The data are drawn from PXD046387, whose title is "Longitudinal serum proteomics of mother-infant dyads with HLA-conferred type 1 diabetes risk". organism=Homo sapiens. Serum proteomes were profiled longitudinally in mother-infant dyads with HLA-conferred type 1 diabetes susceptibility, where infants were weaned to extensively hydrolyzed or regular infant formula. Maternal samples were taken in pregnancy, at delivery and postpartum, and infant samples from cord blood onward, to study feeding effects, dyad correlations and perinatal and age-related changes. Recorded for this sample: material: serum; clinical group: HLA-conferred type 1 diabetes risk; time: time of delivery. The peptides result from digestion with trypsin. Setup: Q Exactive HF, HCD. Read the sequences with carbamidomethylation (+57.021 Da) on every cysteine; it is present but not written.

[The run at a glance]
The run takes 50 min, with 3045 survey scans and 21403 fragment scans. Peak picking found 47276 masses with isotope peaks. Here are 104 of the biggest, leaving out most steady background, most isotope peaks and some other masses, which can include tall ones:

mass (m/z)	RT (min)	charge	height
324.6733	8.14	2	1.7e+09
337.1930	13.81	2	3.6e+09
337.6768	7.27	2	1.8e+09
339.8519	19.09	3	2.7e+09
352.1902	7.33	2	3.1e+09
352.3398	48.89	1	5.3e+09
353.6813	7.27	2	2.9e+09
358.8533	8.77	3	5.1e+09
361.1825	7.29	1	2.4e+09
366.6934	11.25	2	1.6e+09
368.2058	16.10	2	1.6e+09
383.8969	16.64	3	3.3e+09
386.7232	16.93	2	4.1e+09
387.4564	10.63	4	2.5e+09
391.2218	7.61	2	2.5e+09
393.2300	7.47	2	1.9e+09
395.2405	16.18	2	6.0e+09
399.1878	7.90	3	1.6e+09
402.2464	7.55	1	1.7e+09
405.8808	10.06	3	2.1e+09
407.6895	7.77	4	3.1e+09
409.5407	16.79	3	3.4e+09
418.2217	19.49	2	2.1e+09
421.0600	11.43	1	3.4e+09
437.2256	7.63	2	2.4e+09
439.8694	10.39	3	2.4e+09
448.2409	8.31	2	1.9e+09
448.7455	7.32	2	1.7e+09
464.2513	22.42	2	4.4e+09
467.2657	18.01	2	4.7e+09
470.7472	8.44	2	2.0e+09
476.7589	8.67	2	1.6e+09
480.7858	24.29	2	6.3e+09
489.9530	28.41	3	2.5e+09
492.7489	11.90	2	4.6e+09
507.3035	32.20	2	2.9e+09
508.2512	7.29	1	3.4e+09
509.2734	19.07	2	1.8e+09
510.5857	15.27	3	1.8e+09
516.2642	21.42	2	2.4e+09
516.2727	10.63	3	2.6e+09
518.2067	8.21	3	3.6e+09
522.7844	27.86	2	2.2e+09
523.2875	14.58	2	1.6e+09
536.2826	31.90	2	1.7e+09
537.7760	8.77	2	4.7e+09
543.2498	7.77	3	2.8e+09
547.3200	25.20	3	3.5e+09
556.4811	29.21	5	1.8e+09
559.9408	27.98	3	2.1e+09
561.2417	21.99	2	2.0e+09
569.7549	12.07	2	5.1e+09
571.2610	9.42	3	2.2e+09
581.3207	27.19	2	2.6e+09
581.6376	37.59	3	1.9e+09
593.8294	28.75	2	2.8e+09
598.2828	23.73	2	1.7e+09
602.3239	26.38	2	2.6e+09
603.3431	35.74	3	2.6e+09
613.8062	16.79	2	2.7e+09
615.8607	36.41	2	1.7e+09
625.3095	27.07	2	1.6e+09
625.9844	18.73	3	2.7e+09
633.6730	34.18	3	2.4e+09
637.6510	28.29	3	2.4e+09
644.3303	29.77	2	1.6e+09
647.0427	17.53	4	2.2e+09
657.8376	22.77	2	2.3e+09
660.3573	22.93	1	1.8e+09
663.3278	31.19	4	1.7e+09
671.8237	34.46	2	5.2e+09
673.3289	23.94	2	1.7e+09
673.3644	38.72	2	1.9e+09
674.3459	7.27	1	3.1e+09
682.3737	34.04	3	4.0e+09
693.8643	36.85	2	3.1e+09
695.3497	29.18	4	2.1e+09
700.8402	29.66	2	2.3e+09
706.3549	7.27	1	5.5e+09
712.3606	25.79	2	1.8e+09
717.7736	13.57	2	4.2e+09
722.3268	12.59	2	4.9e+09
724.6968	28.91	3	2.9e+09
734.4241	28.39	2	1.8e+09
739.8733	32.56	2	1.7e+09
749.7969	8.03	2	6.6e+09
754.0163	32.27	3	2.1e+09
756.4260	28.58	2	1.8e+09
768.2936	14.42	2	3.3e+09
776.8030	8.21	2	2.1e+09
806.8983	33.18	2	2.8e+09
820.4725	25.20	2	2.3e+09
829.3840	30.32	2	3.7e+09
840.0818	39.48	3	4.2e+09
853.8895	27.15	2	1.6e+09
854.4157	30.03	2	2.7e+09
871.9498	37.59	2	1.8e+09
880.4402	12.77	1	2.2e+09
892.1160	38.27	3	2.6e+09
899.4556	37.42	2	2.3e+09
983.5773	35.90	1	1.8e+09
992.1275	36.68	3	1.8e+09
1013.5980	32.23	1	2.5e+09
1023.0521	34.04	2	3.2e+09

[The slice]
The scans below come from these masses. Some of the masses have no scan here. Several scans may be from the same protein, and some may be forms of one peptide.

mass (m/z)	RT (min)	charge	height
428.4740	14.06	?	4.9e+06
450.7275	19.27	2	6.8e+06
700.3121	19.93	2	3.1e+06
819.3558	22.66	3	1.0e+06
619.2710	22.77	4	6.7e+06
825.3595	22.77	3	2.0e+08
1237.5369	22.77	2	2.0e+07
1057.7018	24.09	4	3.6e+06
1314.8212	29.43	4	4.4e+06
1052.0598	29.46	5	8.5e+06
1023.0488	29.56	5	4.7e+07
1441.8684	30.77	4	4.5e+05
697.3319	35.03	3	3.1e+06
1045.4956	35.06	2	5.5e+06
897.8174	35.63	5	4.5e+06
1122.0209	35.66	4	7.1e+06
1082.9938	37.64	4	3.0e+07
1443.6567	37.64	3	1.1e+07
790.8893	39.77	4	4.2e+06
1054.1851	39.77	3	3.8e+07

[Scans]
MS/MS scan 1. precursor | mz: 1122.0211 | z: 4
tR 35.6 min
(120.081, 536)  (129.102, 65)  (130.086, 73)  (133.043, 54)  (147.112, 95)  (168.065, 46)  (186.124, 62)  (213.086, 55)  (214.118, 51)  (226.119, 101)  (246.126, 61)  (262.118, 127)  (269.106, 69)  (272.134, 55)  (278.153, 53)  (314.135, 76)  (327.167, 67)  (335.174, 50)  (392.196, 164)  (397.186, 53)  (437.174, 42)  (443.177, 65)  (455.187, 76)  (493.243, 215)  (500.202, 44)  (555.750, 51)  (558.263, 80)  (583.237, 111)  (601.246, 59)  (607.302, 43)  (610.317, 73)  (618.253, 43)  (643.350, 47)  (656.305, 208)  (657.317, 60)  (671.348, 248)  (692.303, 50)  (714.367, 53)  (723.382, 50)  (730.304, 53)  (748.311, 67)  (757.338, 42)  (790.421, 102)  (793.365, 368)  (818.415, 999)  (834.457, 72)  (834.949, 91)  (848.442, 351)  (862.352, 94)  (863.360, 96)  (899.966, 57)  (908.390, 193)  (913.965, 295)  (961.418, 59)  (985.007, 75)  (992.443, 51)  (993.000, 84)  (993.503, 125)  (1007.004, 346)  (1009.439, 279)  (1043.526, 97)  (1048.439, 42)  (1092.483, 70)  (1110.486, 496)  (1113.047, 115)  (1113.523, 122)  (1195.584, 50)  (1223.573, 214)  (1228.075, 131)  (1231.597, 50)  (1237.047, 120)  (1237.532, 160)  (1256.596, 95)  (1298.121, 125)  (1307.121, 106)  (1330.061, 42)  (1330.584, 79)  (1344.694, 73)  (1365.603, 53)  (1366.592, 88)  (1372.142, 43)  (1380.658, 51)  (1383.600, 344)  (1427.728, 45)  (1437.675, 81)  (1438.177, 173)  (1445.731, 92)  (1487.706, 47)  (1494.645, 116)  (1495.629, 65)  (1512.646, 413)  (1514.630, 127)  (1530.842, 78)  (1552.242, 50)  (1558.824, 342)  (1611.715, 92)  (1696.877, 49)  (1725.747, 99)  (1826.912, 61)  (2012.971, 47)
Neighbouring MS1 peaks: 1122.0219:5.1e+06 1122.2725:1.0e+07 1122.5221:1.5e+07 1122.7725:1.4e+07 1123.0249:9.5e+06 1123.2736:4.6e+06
Fragment assignments: y1 +K (147.112) | y2 +M (278.153) | y3 +G (335.174) | y4 +G (392.196) | y5 +T (493.243) | y6 +Y (656.305) | y7 +H (793.365) | y7++ (397.186) | y8 +D (908.390) | y9 +T (1009.439) | y10 +T (1110.486) | y10++ (555.750) | y11 +L (1223.573) | y12 +C (1383.600) | y12++ (692.303) | y13 +E (1512.646) | y14 +V (1611.715) | y15 +N (1725.747) | y22++ (1237.047) | y23++ +W (1330.061) | b2 +RD (272.134) | b5 +TAN (558.263) | b6 +L (671.348) | b7 +F (818.415) | b9 +PQ (1043.526) | b11 +TS (1231.597) | b12 +L (1344.694) | b13 +T (1445.731) | b14 +L (1558.824) | b15++ +H (848.442) | b16 +M (1826.912) | b16++ (913.965) | b17++ +W (1007.004) | b19++ +PD (1113.047) | b21++ +TE (1228.075) | b22++ +G (1256.596) | b23++ +T (1307.121) | b24++ +F (1380.658) | b25++ +N (1437.675) | y1-H2O (129.102) | y1-NH3 (130.086) | y10-H2O (1092.483) | y12-H2O (1365.603) | y13-H2O (1494.645) | y13-NH3 (1495.629) | y13-NH3++ (748.311) | b6-H2O++ (327.167) | b11-H2O++ (607.302) | b13-H2O (1427.728) | b13-H2O++ (714.367) | b23-H2O++ (1298.121) | b24-NH3++ (1372.142) | a6 (643.350) | a7 (790.421) | NV-CO internal (186.124) | PD internal (213.086) | NV internal (214.118) | PQ internal (226.119) | FN internal (262.118) | HM internal (269.106) | PDT internal (314.135) | PDTE internal (443.177) | HMW internal (455.187) | PDTEGT internal (601.246) | immonium F (120.081) | immonium C(cam) (133.043) | b25++ isotope (1438.177)
Leading candidate: RDTANLFPQTSLTLHMWPDTEGTFNVECLTTDHYTGGMK (confident, 99%)

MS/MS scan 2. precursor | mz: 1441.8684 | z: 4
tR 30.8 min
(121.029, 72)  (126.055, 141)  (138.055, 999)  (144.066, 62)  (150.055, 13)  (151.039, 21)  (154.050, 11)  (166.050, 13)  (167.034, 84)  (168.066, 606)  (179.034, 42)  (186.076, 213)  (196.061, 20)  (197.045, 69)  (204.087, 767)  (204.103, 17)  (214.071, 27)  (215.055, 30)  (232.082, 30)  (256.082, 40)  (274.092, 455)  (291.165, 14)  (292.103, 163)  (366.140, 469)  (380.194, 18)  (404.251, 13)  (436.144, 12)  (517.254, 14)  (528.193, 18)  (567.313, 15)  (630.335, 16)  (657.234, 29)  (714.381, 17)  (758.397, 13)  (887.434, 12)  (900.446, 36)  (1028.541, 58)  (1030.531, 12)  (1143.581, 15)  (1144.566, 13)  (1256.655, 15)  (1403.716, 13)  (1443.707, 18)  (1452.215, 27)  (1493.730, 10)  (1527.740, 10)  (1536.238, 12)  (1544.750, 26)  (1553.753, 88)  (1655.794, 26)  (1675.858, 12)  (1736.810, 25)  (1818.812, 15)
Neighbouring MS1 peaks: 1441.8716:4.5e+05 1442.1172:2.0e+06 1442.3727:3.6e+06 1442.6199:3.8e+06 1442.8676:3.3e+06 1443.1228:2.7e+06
Fragment assignments: y3 +GSK (291.165) | y4 +I (404.251) | y5 +Y (567.313) | y6 +F (714.381) | y8 +GE (900.446) | y9 +K (1028.541) | y10 +D (1143.581) | y11 +L (1256.655) | y12 +F (1403.716) | b3 +ELH (380.194) | b4 +H (517.254) | b5 +L (630.335) | b6 +Q (758.397) | b7 +E (887.434) | HexNAc fragment (138.055) | HexNAc fragment (144.066) | HexNAc-2H2O (168.066) | HexNAc-H2O (186.076) | HexNAc (204.087) | NeuAc-H2O (274.092) | NeuAc (292.103) | HexHexNAc (366.140) | Hex2HexNAc (528.193) | HexHexNAcNeuAc (657.234) | Y0++ (1452.215) | Y1++ (1553.753)
Leading candidate: ELHHLQEQN[Glycan:HexNAc5Hex6NeuAc3]VSNAFLDKGEFYIGSK (fairly confident, 90%)

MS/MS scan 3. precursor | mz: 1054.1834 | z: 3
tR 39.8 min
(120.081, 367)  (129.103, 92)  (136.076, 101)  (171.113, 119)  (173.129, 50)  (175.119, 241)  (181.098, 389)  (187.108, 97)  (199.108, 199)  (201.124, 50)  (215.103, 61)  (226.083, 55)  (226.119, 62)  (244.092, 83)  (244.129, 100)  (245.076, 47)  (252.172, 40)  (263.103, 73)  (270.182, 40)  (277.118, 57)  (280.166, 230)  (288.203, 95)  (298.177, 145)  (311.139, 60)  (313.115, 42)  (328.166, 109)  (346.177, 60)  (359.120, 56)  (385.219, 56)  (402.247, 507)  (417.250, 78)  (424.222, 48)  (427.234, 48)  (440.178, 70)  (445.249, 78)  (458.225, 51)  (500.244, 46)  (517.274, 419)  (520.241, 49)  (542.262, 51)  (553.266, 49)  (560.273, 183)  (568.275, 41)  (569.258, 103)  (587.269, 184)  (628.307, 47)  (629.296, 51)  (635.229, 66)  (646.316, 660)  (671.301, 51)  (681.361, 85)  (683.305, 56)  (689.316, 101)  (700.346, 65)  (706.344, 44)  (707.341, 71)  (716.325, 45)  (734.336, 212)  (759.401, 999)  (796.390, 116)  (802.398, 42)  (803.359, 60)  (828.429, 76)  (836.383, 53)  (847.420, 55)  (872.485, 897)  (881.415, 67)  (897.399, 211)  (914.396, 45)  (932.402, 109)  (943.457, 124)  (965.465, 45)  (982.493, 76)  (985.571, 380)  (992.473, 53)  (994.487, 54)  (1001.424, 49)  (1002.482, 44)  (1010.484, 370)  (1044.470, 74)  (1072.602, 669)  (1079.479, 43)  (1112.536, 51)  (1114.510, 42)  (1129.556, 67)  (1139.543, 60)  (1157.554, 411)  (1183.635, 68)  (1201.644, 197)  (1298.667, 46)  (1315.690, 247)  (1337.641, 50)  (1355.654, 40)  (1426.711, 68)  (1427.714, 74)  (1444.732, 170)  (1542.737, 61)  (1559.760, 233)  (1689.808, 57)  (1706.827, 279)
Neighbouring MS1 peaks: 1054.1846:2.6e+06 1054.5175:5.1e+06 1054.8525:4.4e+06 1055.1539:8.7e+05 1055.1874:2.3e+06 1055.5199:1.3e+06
Fragment assignments: y1 +R (175.119) | y2 +I (288.203) | y3 +N (402.247) | y4 +D (517.274) | y5 +E (646.316) | y6 +L (759.401) | y7 +L (872.485) | y8 +L (985.571) | y9 +S (1072.602) | y10 +E (1201.644) | y11 +N (1315.690) | y12 +E (1444.732) | y13 +D (1559.760) | y14 +F (1706.827) | b2 +DV (215.103) | b4 +DK (458.225) | b5 +E (587.269) | b6 +F (734.336) | b7 +Y (897.399) | b8 +L (1010.484) | b9 +F (1157.554) | b11 +PT (1355.654) | y3-NH3 (385.219) | y4-NH3 (500.244) | y5-H2O (628.307) | y5-NH3 (629.296) | y10-H2O (1183.635) | y11-NH3 (1298.667) | y12-H2O (1426.711) | y12-NH3 (1427.714) | y13-NH3 (1542.737) | y14-NH3 (1689.808) | b5-H2O (569.258) | b6-H2O (716.325) | b8-H2O (992.473) | b9-H2O (1139.543) | b11-H2O (1337.641) | b18-H2O++ (1079.479) | a2 (187.108) | a6 (706.344) | a8 (982.493) | a9 (1129.556) | PT-CO internal (171.113) | TV-CO internal (173.129) | PT-H2O internal (181.098) | PT internal (199.108) | TV internal (201.124) | EN-H2O internal (226.083) | EN internal (244.092) | DK internal (244.129) | DE internal (245.076) | FD internal (263.103) | EF internal (277.118) | PTV-H2O internal (280.166) | PTV internal (298.177) | FY internal (311.139) | FPT-H2O internal (328.166) | FPT internal (346.177) | DEN internal (359.120) | FYL internal (424.222) | FPTV internal (445.249) | DKEF internal (520.241) | EFYL internal (553.266) | PTVFD internal (560.273) | KEFY internal (568.275) | PTVFDE internal (689.316) | immonium F (120.081) | immonium Y (136.076)
Leading candidate: DVDKEFYLFPTVFDENESLLLEDNIR (confident, 99%)

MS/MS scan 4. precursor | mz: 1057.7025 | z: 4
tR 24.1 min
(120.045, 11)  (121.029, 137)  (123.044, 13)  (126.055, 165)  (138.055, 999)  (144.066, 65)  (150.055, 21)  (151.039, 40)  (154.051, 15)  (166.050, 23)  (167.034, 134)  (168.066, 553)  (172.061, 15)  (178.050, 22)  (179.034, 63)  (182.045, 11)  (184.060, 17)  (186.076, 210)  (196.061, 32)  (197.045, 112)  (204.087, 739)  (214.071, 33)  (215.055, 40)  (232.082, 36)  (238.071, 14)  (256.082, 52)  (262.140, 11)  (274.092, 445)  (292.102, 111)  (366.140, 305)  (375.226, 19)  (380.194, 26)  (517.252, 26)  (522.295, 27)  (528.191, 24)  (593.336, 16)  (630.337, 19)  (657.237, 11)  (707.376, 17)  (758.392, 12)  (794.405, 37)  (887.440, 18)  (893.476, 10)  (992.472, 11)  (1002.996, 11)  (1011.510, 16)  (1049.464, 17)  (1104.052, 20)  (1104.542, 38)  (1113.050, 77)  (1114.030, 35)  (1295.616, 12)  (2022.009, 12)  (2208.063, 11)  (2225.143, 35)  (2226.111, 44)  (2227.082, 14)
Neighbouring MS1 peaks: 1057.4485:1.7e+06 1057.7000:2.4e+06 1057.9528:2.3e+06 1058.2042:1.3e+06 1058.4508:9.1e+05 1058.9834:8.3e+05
Fragment assignments: y2 +DK (262.140) | y3 +L (375.226) | y4 +F (522.295) | y5 +A (593.336) | y6 +N (707.376) | y7 +S (794.405) | y8 +V (893.476) | b3 +ELH (380.194) | b4 +H (517.252) | b5 +L (630.337) | b6 +Q (758.392) | b7 +E (887.440) | HexNAc fragment (138.055) | HexNAc fragment (144.066) | HexNAc-2H2O (168.066) | HexNAc-H2O (186.076) | HexNAc (204.087) | NeuAc-H2O (274.092) | NeuAc (292.102) | HexHexNAc (366.140) | Hex2HexNAc (528.191) | HexHexNAcNeuAc (657.237) | Y0++ (1011.510) | Y1++ (1113.050) | Y3++ (1295.616) | Y0 (2022.009)
Leading candidate: ELHHLQEQN[Glycan:HexNAc4Hex5NeuAc2]VSNAFLDK with an M+1 precursor (fairly confident, 90%)

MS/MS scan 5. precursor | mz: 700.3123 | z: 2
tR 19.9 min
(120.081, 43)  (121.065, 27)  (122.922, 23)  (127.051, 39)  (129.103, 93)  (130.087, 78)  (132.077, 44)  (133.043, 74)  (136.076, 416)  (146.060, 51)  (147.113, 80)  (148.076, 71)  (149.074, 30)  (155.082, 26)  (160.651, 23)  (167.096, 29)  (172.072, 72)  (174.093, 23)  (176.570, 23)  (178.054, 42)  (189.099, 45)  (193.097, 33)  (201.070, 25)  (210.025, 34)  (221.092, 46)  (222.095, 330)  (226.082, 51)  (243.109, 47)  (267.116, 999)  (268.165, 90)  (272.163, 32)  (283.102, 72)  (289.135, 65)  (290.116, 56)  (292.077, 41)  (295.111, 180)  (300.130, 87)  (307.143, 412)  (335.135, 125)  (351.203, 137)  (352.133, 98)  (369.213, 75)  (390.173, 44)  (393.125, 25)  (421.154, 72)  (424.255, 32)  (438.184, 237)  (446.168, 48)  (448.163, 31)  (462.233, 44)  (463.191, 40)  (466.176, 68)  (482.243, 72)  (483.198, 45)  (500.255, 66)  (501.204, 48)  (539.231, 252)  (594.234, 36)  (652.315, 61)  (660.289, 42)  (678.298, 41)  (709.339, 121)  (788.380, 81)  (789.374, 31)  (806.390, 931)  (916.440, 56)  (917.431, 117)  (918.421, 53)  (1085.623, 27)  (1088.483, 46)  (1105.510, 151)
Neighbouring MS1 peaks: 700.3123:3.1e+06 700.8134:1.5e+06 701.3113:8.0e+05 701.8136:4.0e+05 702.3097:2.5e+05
Fragment assignments: y1 +K (147.113) | y2 +C (307.143) | y3 +M (438.184) | y4 +T (539.231) | y5 +L (652.315) | y6 +G (709.339) | y7 +P (806.390) | y10 +GNQ (1105.510) | b2 +MY (295.111) | b3 +G (352.133) | b4 +N (466.176) | b5 +Q (594.234) | y1-H2O (129.103) | y1-NH3 (130.087) | y2-H2O (289.135) | y2-NH3 (290.116) | y3-NH3 (421.154) | y7-H2O (788.380) | y8-H2O (916.440) | y10-NH3 (1088.483) | b4-H2O (448.163) | a2 (267.116) | PG internal (155.082) | GN internal (172.072) | YG-CO internal (193.097) | YG internal (221.092) | NQ internal (243.109) | PGL internal (268.165) | GLT internal (272.163) | MC internal (292.077) | GNQ internal (300.130) | YGN internal (335.135) | PGLT internal (369.213) | TMC internal (393.125) | YGNQ internal (463.191) | PGLTM internal (500.255) | PGLTMC internal (660.289) | immonium C(cam) (133.043) | immonium Y (136.076)
Leading candidate: MYGNQPGLTMCK (confident, 99%)

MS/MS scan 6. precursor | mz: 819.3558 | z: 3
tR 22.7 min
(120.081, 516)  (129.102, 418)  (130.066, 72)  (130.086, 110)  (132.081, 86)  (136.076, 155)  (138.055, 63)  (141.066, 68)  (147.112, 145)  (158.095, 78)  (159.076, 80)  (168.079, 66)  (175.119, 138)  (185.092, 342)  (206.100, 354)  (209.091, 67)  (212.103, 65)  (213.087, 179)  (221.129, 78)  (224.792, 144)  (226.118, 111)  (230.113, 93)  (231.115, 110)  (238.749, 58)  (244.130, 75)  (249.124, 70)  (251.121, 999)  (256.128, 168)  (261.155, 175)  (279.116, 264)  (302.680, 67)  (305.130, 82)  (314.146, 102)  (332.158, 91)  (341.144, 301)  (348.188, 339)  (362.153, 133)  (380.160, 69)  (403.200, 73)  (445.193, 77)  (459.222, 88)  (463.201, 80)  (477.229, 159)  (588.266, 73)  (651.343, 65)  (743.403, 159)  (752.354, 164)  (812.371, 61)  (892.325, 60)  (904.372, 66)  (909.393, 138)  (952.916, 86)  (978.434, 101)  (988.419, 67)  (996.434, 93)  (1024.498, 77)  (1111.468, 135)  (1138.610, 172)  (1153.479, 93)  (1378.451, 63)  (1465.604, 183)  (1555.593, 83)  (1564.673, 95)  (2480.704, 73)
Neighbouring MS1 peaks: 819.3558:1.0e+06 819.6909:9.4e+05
Fragment assignments: y1 +K (147.112) | y2 +N (261.155) | y3 +S (348.188) | y4 +E (477.229) | y6 +FQ (752.354) | y8 +ED (996.434) | y9 +D (1111.468) | y12 +D[Dehydrated]KE (1465.604) | y13 +V (1564.673) | y15++ +DQ (904.372) | y16++ +P (952.916) | y17++ +A (988.419) | b2 +MF (279.116) | b3 +T (380.160) | y1-H2O (129.102) | y1-NH3 (130.086) | y2-NH3 (244.130) | y4-H2O (459.222) | y4-H2O++ (230.113) | y5-NH3 (588.266) | b3-H2O (362.153) | b4-H2O (463.201) | a2 (251.121) | PD-CO internal (185.092) | PD internal (213.087) | FT-CO internal (221.129) | D[Dehydrated]K internal (226.118) | FT internal (249.124) | PDQ internal (341.144) | immonium F (120.081)
Leading candidate: MFTTAPDQVD[Dehydrated]KEDEDFQESNK (tentative, 60%); alternatively MFTTAPDQVDKE[Dehydrated]DEDFQESNK (doubtful, 20%); alternatively MFTTAPDQVDKED[Dehydrated]EDFQESNK (doubtful, 5%)
Localization is not certain.

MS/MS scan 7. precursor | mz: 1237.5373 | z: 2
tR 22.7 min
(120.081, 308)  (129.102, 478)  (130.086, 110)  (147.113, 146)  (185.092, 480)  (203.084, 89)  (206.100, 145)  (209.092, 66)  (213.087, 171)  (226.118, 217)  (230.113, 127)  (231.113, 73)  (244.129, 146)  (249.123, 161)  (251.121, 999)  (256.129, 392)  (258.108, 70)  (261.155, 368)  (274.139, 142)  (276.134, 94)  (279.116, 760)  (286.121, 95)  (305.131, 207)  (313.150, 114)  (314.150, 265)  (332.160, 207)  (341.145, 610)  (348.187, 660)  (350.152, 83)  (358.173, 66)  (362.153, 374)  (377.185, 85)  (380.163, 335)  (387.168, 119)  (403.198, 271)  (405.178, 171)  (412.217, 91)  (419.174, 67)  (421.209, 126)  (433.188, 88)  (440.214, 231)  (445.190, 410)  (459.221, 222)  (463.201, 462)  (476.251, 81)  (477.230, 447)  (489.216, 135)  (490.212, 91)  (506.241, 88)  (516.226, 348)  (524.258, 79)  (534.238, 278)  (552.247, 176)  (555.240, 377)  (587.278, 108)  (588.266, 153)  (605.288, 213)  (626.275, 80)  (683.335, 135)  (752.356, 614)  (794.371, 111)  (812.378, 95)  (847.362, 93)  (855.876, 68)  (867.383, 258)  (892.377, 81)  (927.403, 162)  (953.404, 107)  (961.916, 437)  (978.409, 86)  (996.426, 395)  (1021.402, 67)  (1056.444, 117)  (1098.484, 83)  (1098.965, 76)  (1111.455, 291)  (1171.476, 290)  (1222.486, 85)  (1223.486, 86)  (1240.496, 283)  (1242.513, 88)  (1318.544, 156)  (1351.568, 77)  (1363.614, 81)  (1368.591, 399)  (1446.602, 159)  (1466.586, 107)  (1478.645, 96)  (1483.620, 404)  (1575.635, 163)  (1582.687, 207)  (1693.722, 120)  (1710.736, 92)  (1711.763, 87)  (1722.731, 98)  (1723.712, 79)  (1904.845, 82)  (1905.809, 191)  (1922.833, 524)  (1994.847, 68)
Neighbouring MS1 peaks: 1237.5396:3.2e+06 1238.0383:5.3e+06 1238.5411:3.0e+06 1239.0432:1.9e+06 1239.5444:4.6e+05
Fragment assignments: y1 +K (147.113) | y2 +N (261.155) | y3 +S (348.187) | y4 +E (477.230) | y5 +Q (605.288) | y6 +F (752.356) | y7 +D (867.383) | y8 +E (996.426) | y9 +D (1111.455) | y10 +E (1240.496) | y11 +K (1368.591) | y12 +D (1483.620) | y13 +V (1582.687) | y14 +Q (1710.736) | y14++ (855.876) | y16 +PD (1922.833) | y16++ (961.916) | y19++ +TTA (1098.484) | b2 +MF (279.116) | b3 +T (380.163) | b5 +TA (552.247) | b12 (1363.614) | b13 +D (1478.645) | y1-H2O (129.102) | y1-NH3 (130.086) | y2-NH3 (244.129) | y4-H2O (459.221) | y5-H2O (587.278) | y5-NH3 (588.266) | y8-H2O (978.409) | y10-H2O (1222.486) | y11-NH3 (1351.568) | y12-NH3 (1466.586) | y14-NH3 (1693.722) | y14-NH3++ (847.362) | y16-NH3 (1905.809) | y16-NH3++ (953.404) | b3-H2O (362.153) | b4-H2O (463.201) | b5-H2O (534.238) | a2 (251.121) | PD-CO internal (185.092) | PD internal (213.087) | QE-CO internal (230.113) | FT-H2O internal (231.113) | FT internal (249.123) | TTA-H2O internal (256.129) | QE internal (258.108) | TTA internal (274.139) | FQ internal (276.134) | PDQ internal (341.145) | FQE-H2O internal (387.168) | FQE internal (405.178) | FTTA internal (421.209) | PDQV internal (440.214) | PDQVD internal (555.240) | PDQVDK internal (683.335) | immonium F (120.081) | y10-H2O isotope (1223.486)
Leading candidate: MFTTAPDQVDKEDEDFQESNK (confident, 99%)

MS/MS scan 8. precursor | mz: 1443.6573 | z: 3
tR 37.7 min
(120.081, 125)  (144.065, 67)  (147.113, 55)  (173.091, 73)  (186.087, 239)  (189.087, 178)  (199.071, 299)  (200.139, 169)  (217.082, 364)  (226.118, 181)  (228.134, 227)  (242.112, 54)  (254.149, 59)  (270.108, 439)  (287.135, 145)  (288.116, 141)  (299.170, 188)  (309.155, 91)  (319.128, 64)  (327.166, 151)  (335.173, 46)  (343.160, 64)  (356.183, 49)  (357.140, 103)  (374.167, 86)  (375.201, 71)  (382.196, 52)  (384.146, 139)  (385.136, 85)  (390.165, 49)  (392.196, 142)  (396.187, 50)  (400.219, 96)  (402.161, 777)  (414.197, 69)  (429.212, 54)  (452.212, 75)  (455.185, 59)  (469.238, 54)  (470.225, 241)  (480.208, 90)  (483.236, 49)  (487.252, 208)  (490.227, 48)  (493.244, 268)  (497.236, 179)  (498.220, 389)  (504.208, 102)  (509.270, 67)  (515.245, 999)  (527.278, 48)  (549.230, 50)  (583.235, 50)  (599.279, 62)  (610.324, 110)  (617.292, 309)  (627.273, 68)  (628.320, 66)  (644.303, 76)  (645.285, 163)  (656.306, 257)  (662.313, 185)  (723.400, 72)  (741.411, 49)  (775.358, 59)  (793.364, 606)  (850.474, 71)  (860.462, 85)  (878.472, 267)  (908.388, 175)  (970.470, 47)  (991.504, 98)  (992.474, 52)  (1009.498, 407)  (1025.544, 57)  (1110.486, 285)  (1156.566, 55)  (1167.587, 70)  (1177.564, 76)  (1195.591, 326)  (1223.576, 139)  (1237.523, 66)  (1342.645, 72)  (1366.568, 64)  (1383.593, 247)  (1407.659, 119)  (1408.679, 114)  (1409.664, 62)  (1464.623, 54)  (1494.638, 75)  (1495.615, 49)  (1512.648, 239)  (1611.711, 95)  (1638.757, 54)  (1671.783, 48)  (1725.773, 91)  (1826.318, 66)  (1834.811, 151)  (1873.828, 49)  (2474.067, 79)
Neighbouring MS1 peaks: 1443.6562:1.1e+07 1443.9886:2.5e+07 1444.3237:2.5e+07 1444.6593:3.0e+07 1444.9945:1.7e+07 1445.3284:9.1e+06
Compared with scan 1, the neutral mass is about 156.11 Da lighter. Shared peaks include scan 1's y6, y7, y8, y10, y11, y12, y13 and y14. Moved by the same mass: that scan's b5 to 402.161 (b4 here), b6 to 515.245 (b5 here), b7 to 662.313 (b6 here).
Fragment assignments: y1 +K (147.113) | y3 +GM (335.173) | y4 +G (392.196) | y5 +T (493.244) | y6 +Y (656.306) | y7 +H (793.364) | y8 +D (908.388) | y10 +TT (1110.486) | y11 +L (1223.576) | y12 +C (1383.593) | y13 +E (1512.648) | y14 +V (1611.711) | b2 +DT (217.082) | b3 +A (288.116) | b4 +N (402.161) | b5 +L (515.245) | b6 +F (662.313) | y7-H2O (775.358) | y12-NH3 (1366.568) | y13-H2O (1494.638) | y13-NH3 (1495.615) | b2-H2O (199.071) | b3-H2O (270.108) | b4-NH3 (385.136) | b5-H2O (497.236) | b5-NH3 (498.220) | b6-H2O (644.303) | b6-NH3 (645.285) | b9-H2O (970.470) | a2 (189.087) | a4 (374.167) | a5 (487.252) | TA internal (173.091) | AN internal (186.087) | NL-CO internal (200.139) | PQ internal (226.118) | NL internal (228.134) | TAN internal (287.135) | ANL internal (299.170) | PQT-H2O internal (309.155) | PQT internal (327.166) | NVE internal (343.160) | NLF internal (375.201) | TANL internal (400.219) | PQTS internal (414.197) | HMW internal (455.185) | TLHM internal (483.236) | FNVE internal (490.227) | ECLT internal (504.208) | PQTSL internal (527.278) | immonium F (120.081)
Leading candidate: DTANLFPQTSLTLHMWPDTEGTFNVECLTTDHYTGGMK (fairly confident, 90%)

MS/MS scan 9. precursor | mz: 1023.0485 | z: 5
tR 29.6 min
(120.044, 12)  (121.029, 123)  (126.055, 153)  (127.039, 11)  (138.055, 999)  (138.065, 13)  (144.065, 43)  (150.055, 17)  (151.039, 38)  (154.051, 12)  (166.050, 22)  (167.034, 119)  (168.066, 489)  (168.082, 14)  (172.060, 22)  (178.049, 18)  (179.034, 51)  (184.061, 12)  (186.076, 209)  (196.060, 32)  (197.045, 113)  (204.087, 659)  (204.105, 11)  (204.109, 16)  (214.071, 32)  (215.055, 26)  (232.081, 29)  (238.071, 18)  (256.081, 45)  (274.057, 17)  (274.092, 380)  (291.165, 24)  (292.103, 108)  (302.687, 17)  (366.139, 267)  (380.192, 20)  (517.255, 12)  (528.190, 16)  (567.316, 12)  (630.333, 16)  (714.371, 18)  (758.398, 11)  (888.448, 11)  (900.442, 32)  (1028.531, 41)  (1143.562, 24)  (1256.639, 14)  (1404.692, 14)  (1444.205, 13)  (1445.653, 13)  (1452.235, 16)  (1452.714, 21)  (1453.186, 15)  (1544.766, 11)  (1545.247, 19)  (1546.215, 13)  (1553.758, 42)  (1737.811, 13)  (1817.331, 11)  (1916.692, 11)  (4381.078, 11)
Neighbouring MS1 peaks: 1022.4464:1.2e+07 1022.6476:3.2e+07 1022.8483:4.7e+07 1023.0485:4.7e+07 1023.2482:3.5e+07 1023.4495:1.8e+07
Fragment assignments: y3 +GSK (291.165) | y5 +YI (567.316) | y6 +F (714.371) | y8 +GE (900.442) | y9 +K (1028.531) | y10 +D (1143.562) | y11 +L (1256.639) | b3 +ELH (380.192) | b4 +H (517.255) | b5 +L (630.333) | b6 +Q (758.398) | HexNAc fragment (138.055) | HexNAc fragment (144.065) | HexNAc-2H2O (168.066) | HexNAc-H2O (186.076) | HexNAc (204.087) | NeuAc-H2O (274.092) | NeuAc (292.103) | HexHexNAc (366.139) | Hex2HexNAc (528.190) | Y0++ (1452.235) | Y1++ (1553.758) | Y4++ (1817.331)
Leading candidate: ELHHLQEQNVSNAFLDKGEFYIGSK plus an N-glycan near 2206 Da; its composition is open, taking the precursor as the M+2 isotope peak (fairly confident, 90%)

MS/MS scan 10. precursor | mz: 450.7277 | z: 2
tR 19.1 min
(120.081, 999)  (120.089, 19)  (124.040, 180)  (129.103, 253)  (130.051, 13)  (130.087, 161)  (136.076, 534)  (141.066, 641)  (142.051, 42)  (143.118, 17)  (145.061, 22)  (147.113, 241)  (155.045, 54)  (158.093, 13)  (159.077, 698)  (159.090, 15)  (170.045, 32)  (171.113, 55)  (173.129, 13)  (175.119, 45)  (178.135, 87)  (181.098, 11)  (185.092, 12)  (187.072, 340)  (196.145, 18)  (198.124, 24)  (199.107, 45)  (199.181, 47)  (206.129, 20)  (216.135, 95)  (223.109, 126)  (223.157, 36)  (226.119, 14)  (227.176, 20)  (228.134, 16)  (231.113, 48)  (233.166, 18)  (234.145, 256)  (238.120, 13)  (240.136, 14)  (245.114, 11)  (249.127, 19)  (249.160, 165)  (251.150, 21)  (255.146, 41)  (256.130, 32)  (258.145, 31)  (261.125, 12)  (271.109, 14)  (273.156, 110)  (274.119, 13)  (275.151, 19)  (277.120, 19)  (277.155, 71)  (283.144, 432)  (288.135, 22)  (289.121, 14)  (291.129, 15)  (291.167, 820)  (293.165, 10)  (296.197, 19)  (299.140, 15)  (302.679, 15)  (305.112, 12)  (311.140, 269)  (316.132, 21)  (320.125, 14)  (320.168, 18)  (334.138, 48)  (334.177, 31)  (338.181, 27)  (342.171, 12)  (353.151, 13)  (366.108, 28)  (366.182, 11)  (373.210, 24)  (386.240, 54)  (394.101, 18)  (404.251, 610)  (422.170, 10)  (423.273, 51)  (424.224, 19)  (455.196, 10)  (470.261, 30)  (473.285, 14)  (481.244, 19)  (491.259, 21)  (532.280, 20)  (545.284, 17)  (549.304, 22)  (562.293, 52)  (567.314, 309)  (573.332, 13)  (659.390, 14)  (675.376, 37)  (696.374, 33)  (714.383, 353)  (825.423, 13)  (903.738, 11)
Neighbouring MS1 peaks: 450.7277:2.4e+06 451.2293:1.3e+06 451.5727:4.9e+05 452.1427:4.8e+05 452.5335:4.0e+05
Fragment assignments: y1 +K (147.113) | y2 +S (234.145) | y3 +G (291.167) | y4 +I (404.251) | y5 +Y (567.314) | y6 +F (714.383) | b2 +GE (187.072) | b3 +F (334.138) | y1-H2O (129.103) | y1-NH3 (130.087) | y2-H2O (216.135) | y3-H2O (273.156) | y4-H2O (386.240) | y5-H2O (549.304) | y6-H2O (696.374) | y7-H2O (825.423) | b3-H2O (316.132) | a2 (159.077) | IG-CO internal (143.118) | GS internal (145.061) | IG internal (171.113) | IGS-H2O internal (240.136) | YI-CO internal (249.160) | IGS internal (258.145) | EF internal (277.120) | YI internal (277.155) | FY-CO internal (283.144) | FY internal (311.140) | YIG internal (334.177) | FYI internal (424.224) | FYIG internal (481.244) | immonium F (120.081) | immonium Y (136.076)
Leading candidate: GEFYIGSK (confident, 99%)

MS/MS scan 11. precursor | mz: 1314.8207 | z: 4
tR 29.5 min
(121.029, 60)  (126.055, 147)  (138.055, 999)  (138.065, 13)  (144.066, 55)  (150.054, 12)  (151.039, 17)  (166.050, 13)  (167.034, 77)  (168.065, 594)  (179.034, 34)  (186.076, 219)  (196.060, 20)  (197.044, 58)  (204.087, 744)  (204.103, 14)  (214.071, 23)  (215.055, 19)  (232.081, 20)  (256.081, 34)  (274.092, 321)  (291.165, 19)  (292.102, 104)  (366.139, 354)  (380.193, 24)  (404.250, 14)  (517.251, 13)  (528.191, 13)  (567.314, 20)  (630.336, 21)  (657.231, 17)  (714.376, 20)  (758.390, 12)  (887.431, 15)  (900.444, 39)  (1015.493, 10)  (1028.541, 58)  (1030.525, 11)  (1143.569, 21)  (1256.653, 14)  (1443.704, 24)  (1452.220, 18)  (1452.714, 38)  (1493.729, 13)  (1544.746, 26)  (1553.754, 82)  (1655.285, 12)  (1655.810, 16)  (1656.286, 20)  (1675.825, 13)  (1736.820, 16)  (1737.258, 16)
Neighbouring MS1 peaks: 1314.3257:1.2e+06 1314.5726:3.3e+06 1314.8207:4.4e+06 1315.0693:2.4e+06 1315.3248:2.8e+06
Fragment assignments: y3 +GSK (291.165) | y4 +I (404.250) | y5 +Y (567.314) | y6 +F (714.376) | y8 +GE (900.444) | y9 +K (1028.541) | y10 +D (1143.569) | y11 +L (1256.653) | y15 (1675.825) | b3 +ELH (380.193) | b4 +H (517.251) | b5 +L (630.336) | b6 +Q (758.390) | b7 +E (887.431) | b8 +Q (1015.493) | HexNAc fragment (138.055) | HexNAc fragment (144.066) | HexNAc-2H2O (168.065) | HexNAc-H2O (186.076) | HexNAc (204.087) | HexHexNAc (366.139) | Hex2HexNAc (528.191) | Y0++ (1452.220) | Y1++ (1553.754) | Y2++ (1655.285) | Y0++ isotope (1452.714)
Leading candidate: ELHHLQEQNVSNAFLDKGEFYIGSK plus an N-glycan near 2353 Da; its composition is open (fairly confident, 90%)

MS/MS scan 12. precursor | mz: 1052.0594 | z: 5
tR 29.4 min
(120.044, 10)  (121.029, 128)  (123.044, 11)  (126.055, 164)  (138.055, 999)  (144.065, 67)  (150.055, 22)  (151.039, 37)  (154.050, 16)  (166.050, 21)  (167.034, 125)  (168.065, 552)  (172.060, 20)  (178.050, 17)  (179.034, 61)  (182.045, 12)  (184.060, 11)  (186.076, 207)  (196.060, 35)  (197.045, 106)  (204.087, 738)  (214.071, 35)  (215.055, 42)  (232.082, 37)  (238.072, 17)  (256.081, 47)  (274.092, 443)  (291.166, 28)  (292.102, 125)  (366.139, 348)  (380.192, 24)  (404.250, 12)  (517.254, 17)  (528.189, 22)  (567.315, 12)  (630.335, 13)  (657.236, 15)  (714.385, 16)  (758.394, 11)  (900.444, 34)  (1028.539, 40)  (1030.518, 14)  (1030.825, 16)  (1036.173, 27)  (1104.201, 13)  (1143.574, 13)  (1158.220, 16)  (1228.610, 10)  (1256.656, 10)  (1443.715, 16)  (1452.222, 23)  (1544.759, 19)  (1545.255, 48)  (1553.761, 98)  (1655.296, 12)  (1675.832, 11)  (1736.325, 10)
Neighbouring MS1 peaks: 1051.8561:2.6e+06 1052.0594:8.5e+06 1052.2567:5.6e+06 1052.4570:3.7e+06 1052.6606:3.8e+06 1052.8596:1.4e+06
Fragment assignments: y3 +GSK (291.166) | y4 +I (404.250) | y5 +Y (567.315) | y6 +F (714.385) | y8 +GE (900.444) | y9 +K (1028.539) | y10 +D (1143.574) | y11 +L (1256.656) | y15 (1675.832) | b3 +ELH (380.192) | b4 +H (517.254) | b5 +L (630.335) | b6 +Q (758.394) | b10 (1228.610) | HexNAc fragment (138.055) | HexNAc fragment (144.065) | HexNAc-2H2O (168.065) | HexNAc-H2O (186.076) | HexNAc (204.087) | HexHexNAc (366.139) | Hex2HexNAc (528.189) | Y1+++ (1036.173) | Y0++ (1452.222) | Y1++ (1553.761) | Y2++ (1655.296) | Y3++ (1736.325)
Leading candidate: ELHHLQEQNVSNAFLDKGEFYIGSK plus an N-glycan near 2353 Da; its composition is open (fairly confident, 90%)

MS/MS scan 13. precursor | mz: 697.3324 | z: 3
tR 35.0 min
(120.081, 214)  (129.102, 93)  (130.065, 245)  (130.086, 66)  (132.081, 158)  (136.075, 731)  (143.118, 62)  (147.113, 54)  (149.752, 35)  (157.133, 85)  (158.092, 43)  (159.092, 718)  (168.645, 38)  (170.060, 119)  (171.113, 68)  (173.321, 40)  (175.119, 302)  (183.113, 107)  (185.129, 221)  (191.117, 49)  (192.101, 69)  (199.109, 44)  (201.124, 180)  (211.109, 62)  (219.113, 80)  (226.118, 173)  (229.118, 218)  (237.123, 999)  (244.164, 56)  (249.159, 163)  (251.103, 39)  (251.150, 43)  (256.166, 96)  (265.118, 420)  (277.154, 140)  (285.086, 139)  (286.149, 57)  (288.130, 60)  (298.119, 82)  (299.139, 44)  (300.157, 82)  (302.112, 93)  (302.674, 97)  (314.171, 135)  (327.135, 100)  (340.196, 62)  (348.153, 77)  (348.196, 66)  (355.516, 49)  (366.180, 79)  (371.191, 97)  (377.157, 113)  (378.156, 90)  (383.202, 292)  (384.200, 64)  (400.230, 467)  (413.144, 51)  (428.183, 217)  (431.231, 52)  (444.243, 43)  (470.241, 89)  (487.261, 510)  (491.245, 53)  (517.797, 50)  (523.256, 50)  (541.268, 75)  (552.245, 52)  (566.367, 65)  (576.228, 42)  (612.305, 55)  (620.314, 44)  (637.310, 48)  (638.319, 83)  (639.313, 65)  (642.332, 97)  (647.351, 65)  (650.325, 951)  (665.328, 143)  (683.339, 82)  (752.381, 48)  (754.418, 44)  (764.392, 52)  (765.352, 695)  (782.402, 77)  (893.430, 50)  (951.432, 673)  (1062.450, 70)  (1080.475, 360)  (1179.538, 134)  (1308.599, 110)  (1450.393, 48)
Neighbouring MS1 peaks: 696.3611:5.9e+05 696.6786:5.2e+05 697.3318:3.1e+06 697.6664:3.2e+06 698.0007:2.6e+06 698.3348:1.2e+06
Fragment assignments: y1 +R (175.119) | y3 +PQ (400.230) | y4 +S (487.261) | y5 +Y (650.325) | y6 +D (765.352) | y7 +W (951.432) | y8 +E (1080.475) | y9 +V (1179.538) | y10 +E (1308.599) | b2 +TY (265.118) | b3 +Y (428.183) | b4 +I (541.268) | b5 +A (612.305) | b6 +A (683.339) | b7 +V (782.402) | y1-NH3 (158.092) | y2-NH3 (286.149) | y3-NH3 (383.202) | y4-NH3 (470.241) | b4-H2O (523.256) | b6-H2O (665.328) | b7-H2O (764.392) | b8-H2O (893.430) | a2 (237.123) | a7 (754.418) | AV-CO internal (143.118) | IA-CO internal (157.133) | AV internal (171.113) | IA internal (185.129) | VE-CO internal (201.124) | VE-H2O internal (211.109) | PQ internal (226.118) | VE internal (229.118) | YI-CO internal (249.159) | YS internal (251.103) | IAA internal (256.166) | YI internal (277.154) | YY-CO internal (299.139) | AVE internal (300.157) | WD internal (302.112) | YY internal (327.135) | YSP internal (348.153) | AAVE internal (371.191) | immonium Y (136.075) | immonium W (159.092)
Leading candidate: TYYIAAVEVEWDYSPQR (confident, 99%)

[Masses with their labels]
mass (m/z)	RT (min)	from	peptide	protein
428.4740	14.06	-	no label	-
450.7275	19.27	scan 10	GEFYIGSK	CP
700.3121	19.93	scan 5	MYGNQPGLTMCK	CP
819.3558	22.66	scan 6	MFTTAPDQVD[Dehydrated]KEDEDFQESNK (site uncertain)	CP
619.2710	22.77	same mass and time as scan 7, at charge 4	MFTTAPDQVDKEDEDFQESNK	CP
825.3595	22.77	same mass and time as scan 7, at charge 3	MFTTAPDQVDKEDEDFQESNK	CP
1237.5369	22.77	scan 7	MFTTAPDQVDKEDEDFQESNK	CP
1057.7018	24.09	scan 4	ELHHLQEQN[Glycan:HexNAc4Hex5NeuAc2]VSNAFLDK with an M+1 precursor	CP
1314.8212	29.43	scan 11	ELHHLQEQNVSNAFLDKGEFYIGSK with an N-glycan of about 2353 Da, composition not settled	CP
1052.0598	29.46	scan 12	ELHHLQEQNVSNAFLDKGEFYIGSK plus an N-glycan near 2353 Da; its composition is open	CP
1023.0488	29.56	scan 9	ELHHLQEQNVSNAFLDKGEFYIGSK, glycosylated (about 2206 Da of glycan, composition uncertain), taking the precursor as the M+2 isotope peak	CP
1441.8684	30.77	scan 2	ELHHLQEQN[Glycan:HexNAc5Hex6NeuAc3]VSNAFLDKGEFYIGSK	CP
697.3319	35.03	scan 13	TYYIAAVEVEWDYSPQR	CP
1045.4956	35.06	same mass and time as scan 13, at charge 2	TYYIAAVEVEWDYSPQR	CP
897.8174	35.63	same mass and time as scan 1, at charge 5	RDTANLFPQTSLTLHMWPDTEGTFNVECLTTDHYTGGMK	CP
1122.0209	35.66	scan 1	RDTANLFPQTSLTLHMWPDTEGTFNVECLTTDHYTGGMK	CP
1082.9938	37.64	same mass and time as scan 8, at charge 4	DTANLFPQTSLTLHMWPDTEGTFNVECLTTDHYTGGMK	CP
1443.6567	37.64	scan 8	DTANLFPQTSLTLHMWPDTEGTFNVECLTTDHYTGGMK	CP
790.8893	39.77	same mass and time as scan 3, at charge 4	DVDKEFYLFPTVFDENESLLLEDNIR	CP
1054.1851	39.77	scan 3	DVDKEFYLFPTVFDENESLLLEDNIR	CP

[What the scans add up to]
- Scans 1, 2, 3, 4, 5, 6, 7, 8, 9, 10, 11, 12 and 13: 9 peptides of Ceruloplasmin (CP, P00450). These scans cover residues 573-619, 627-638, 672-710, 733-749 and 754-778 of its 1065 residues.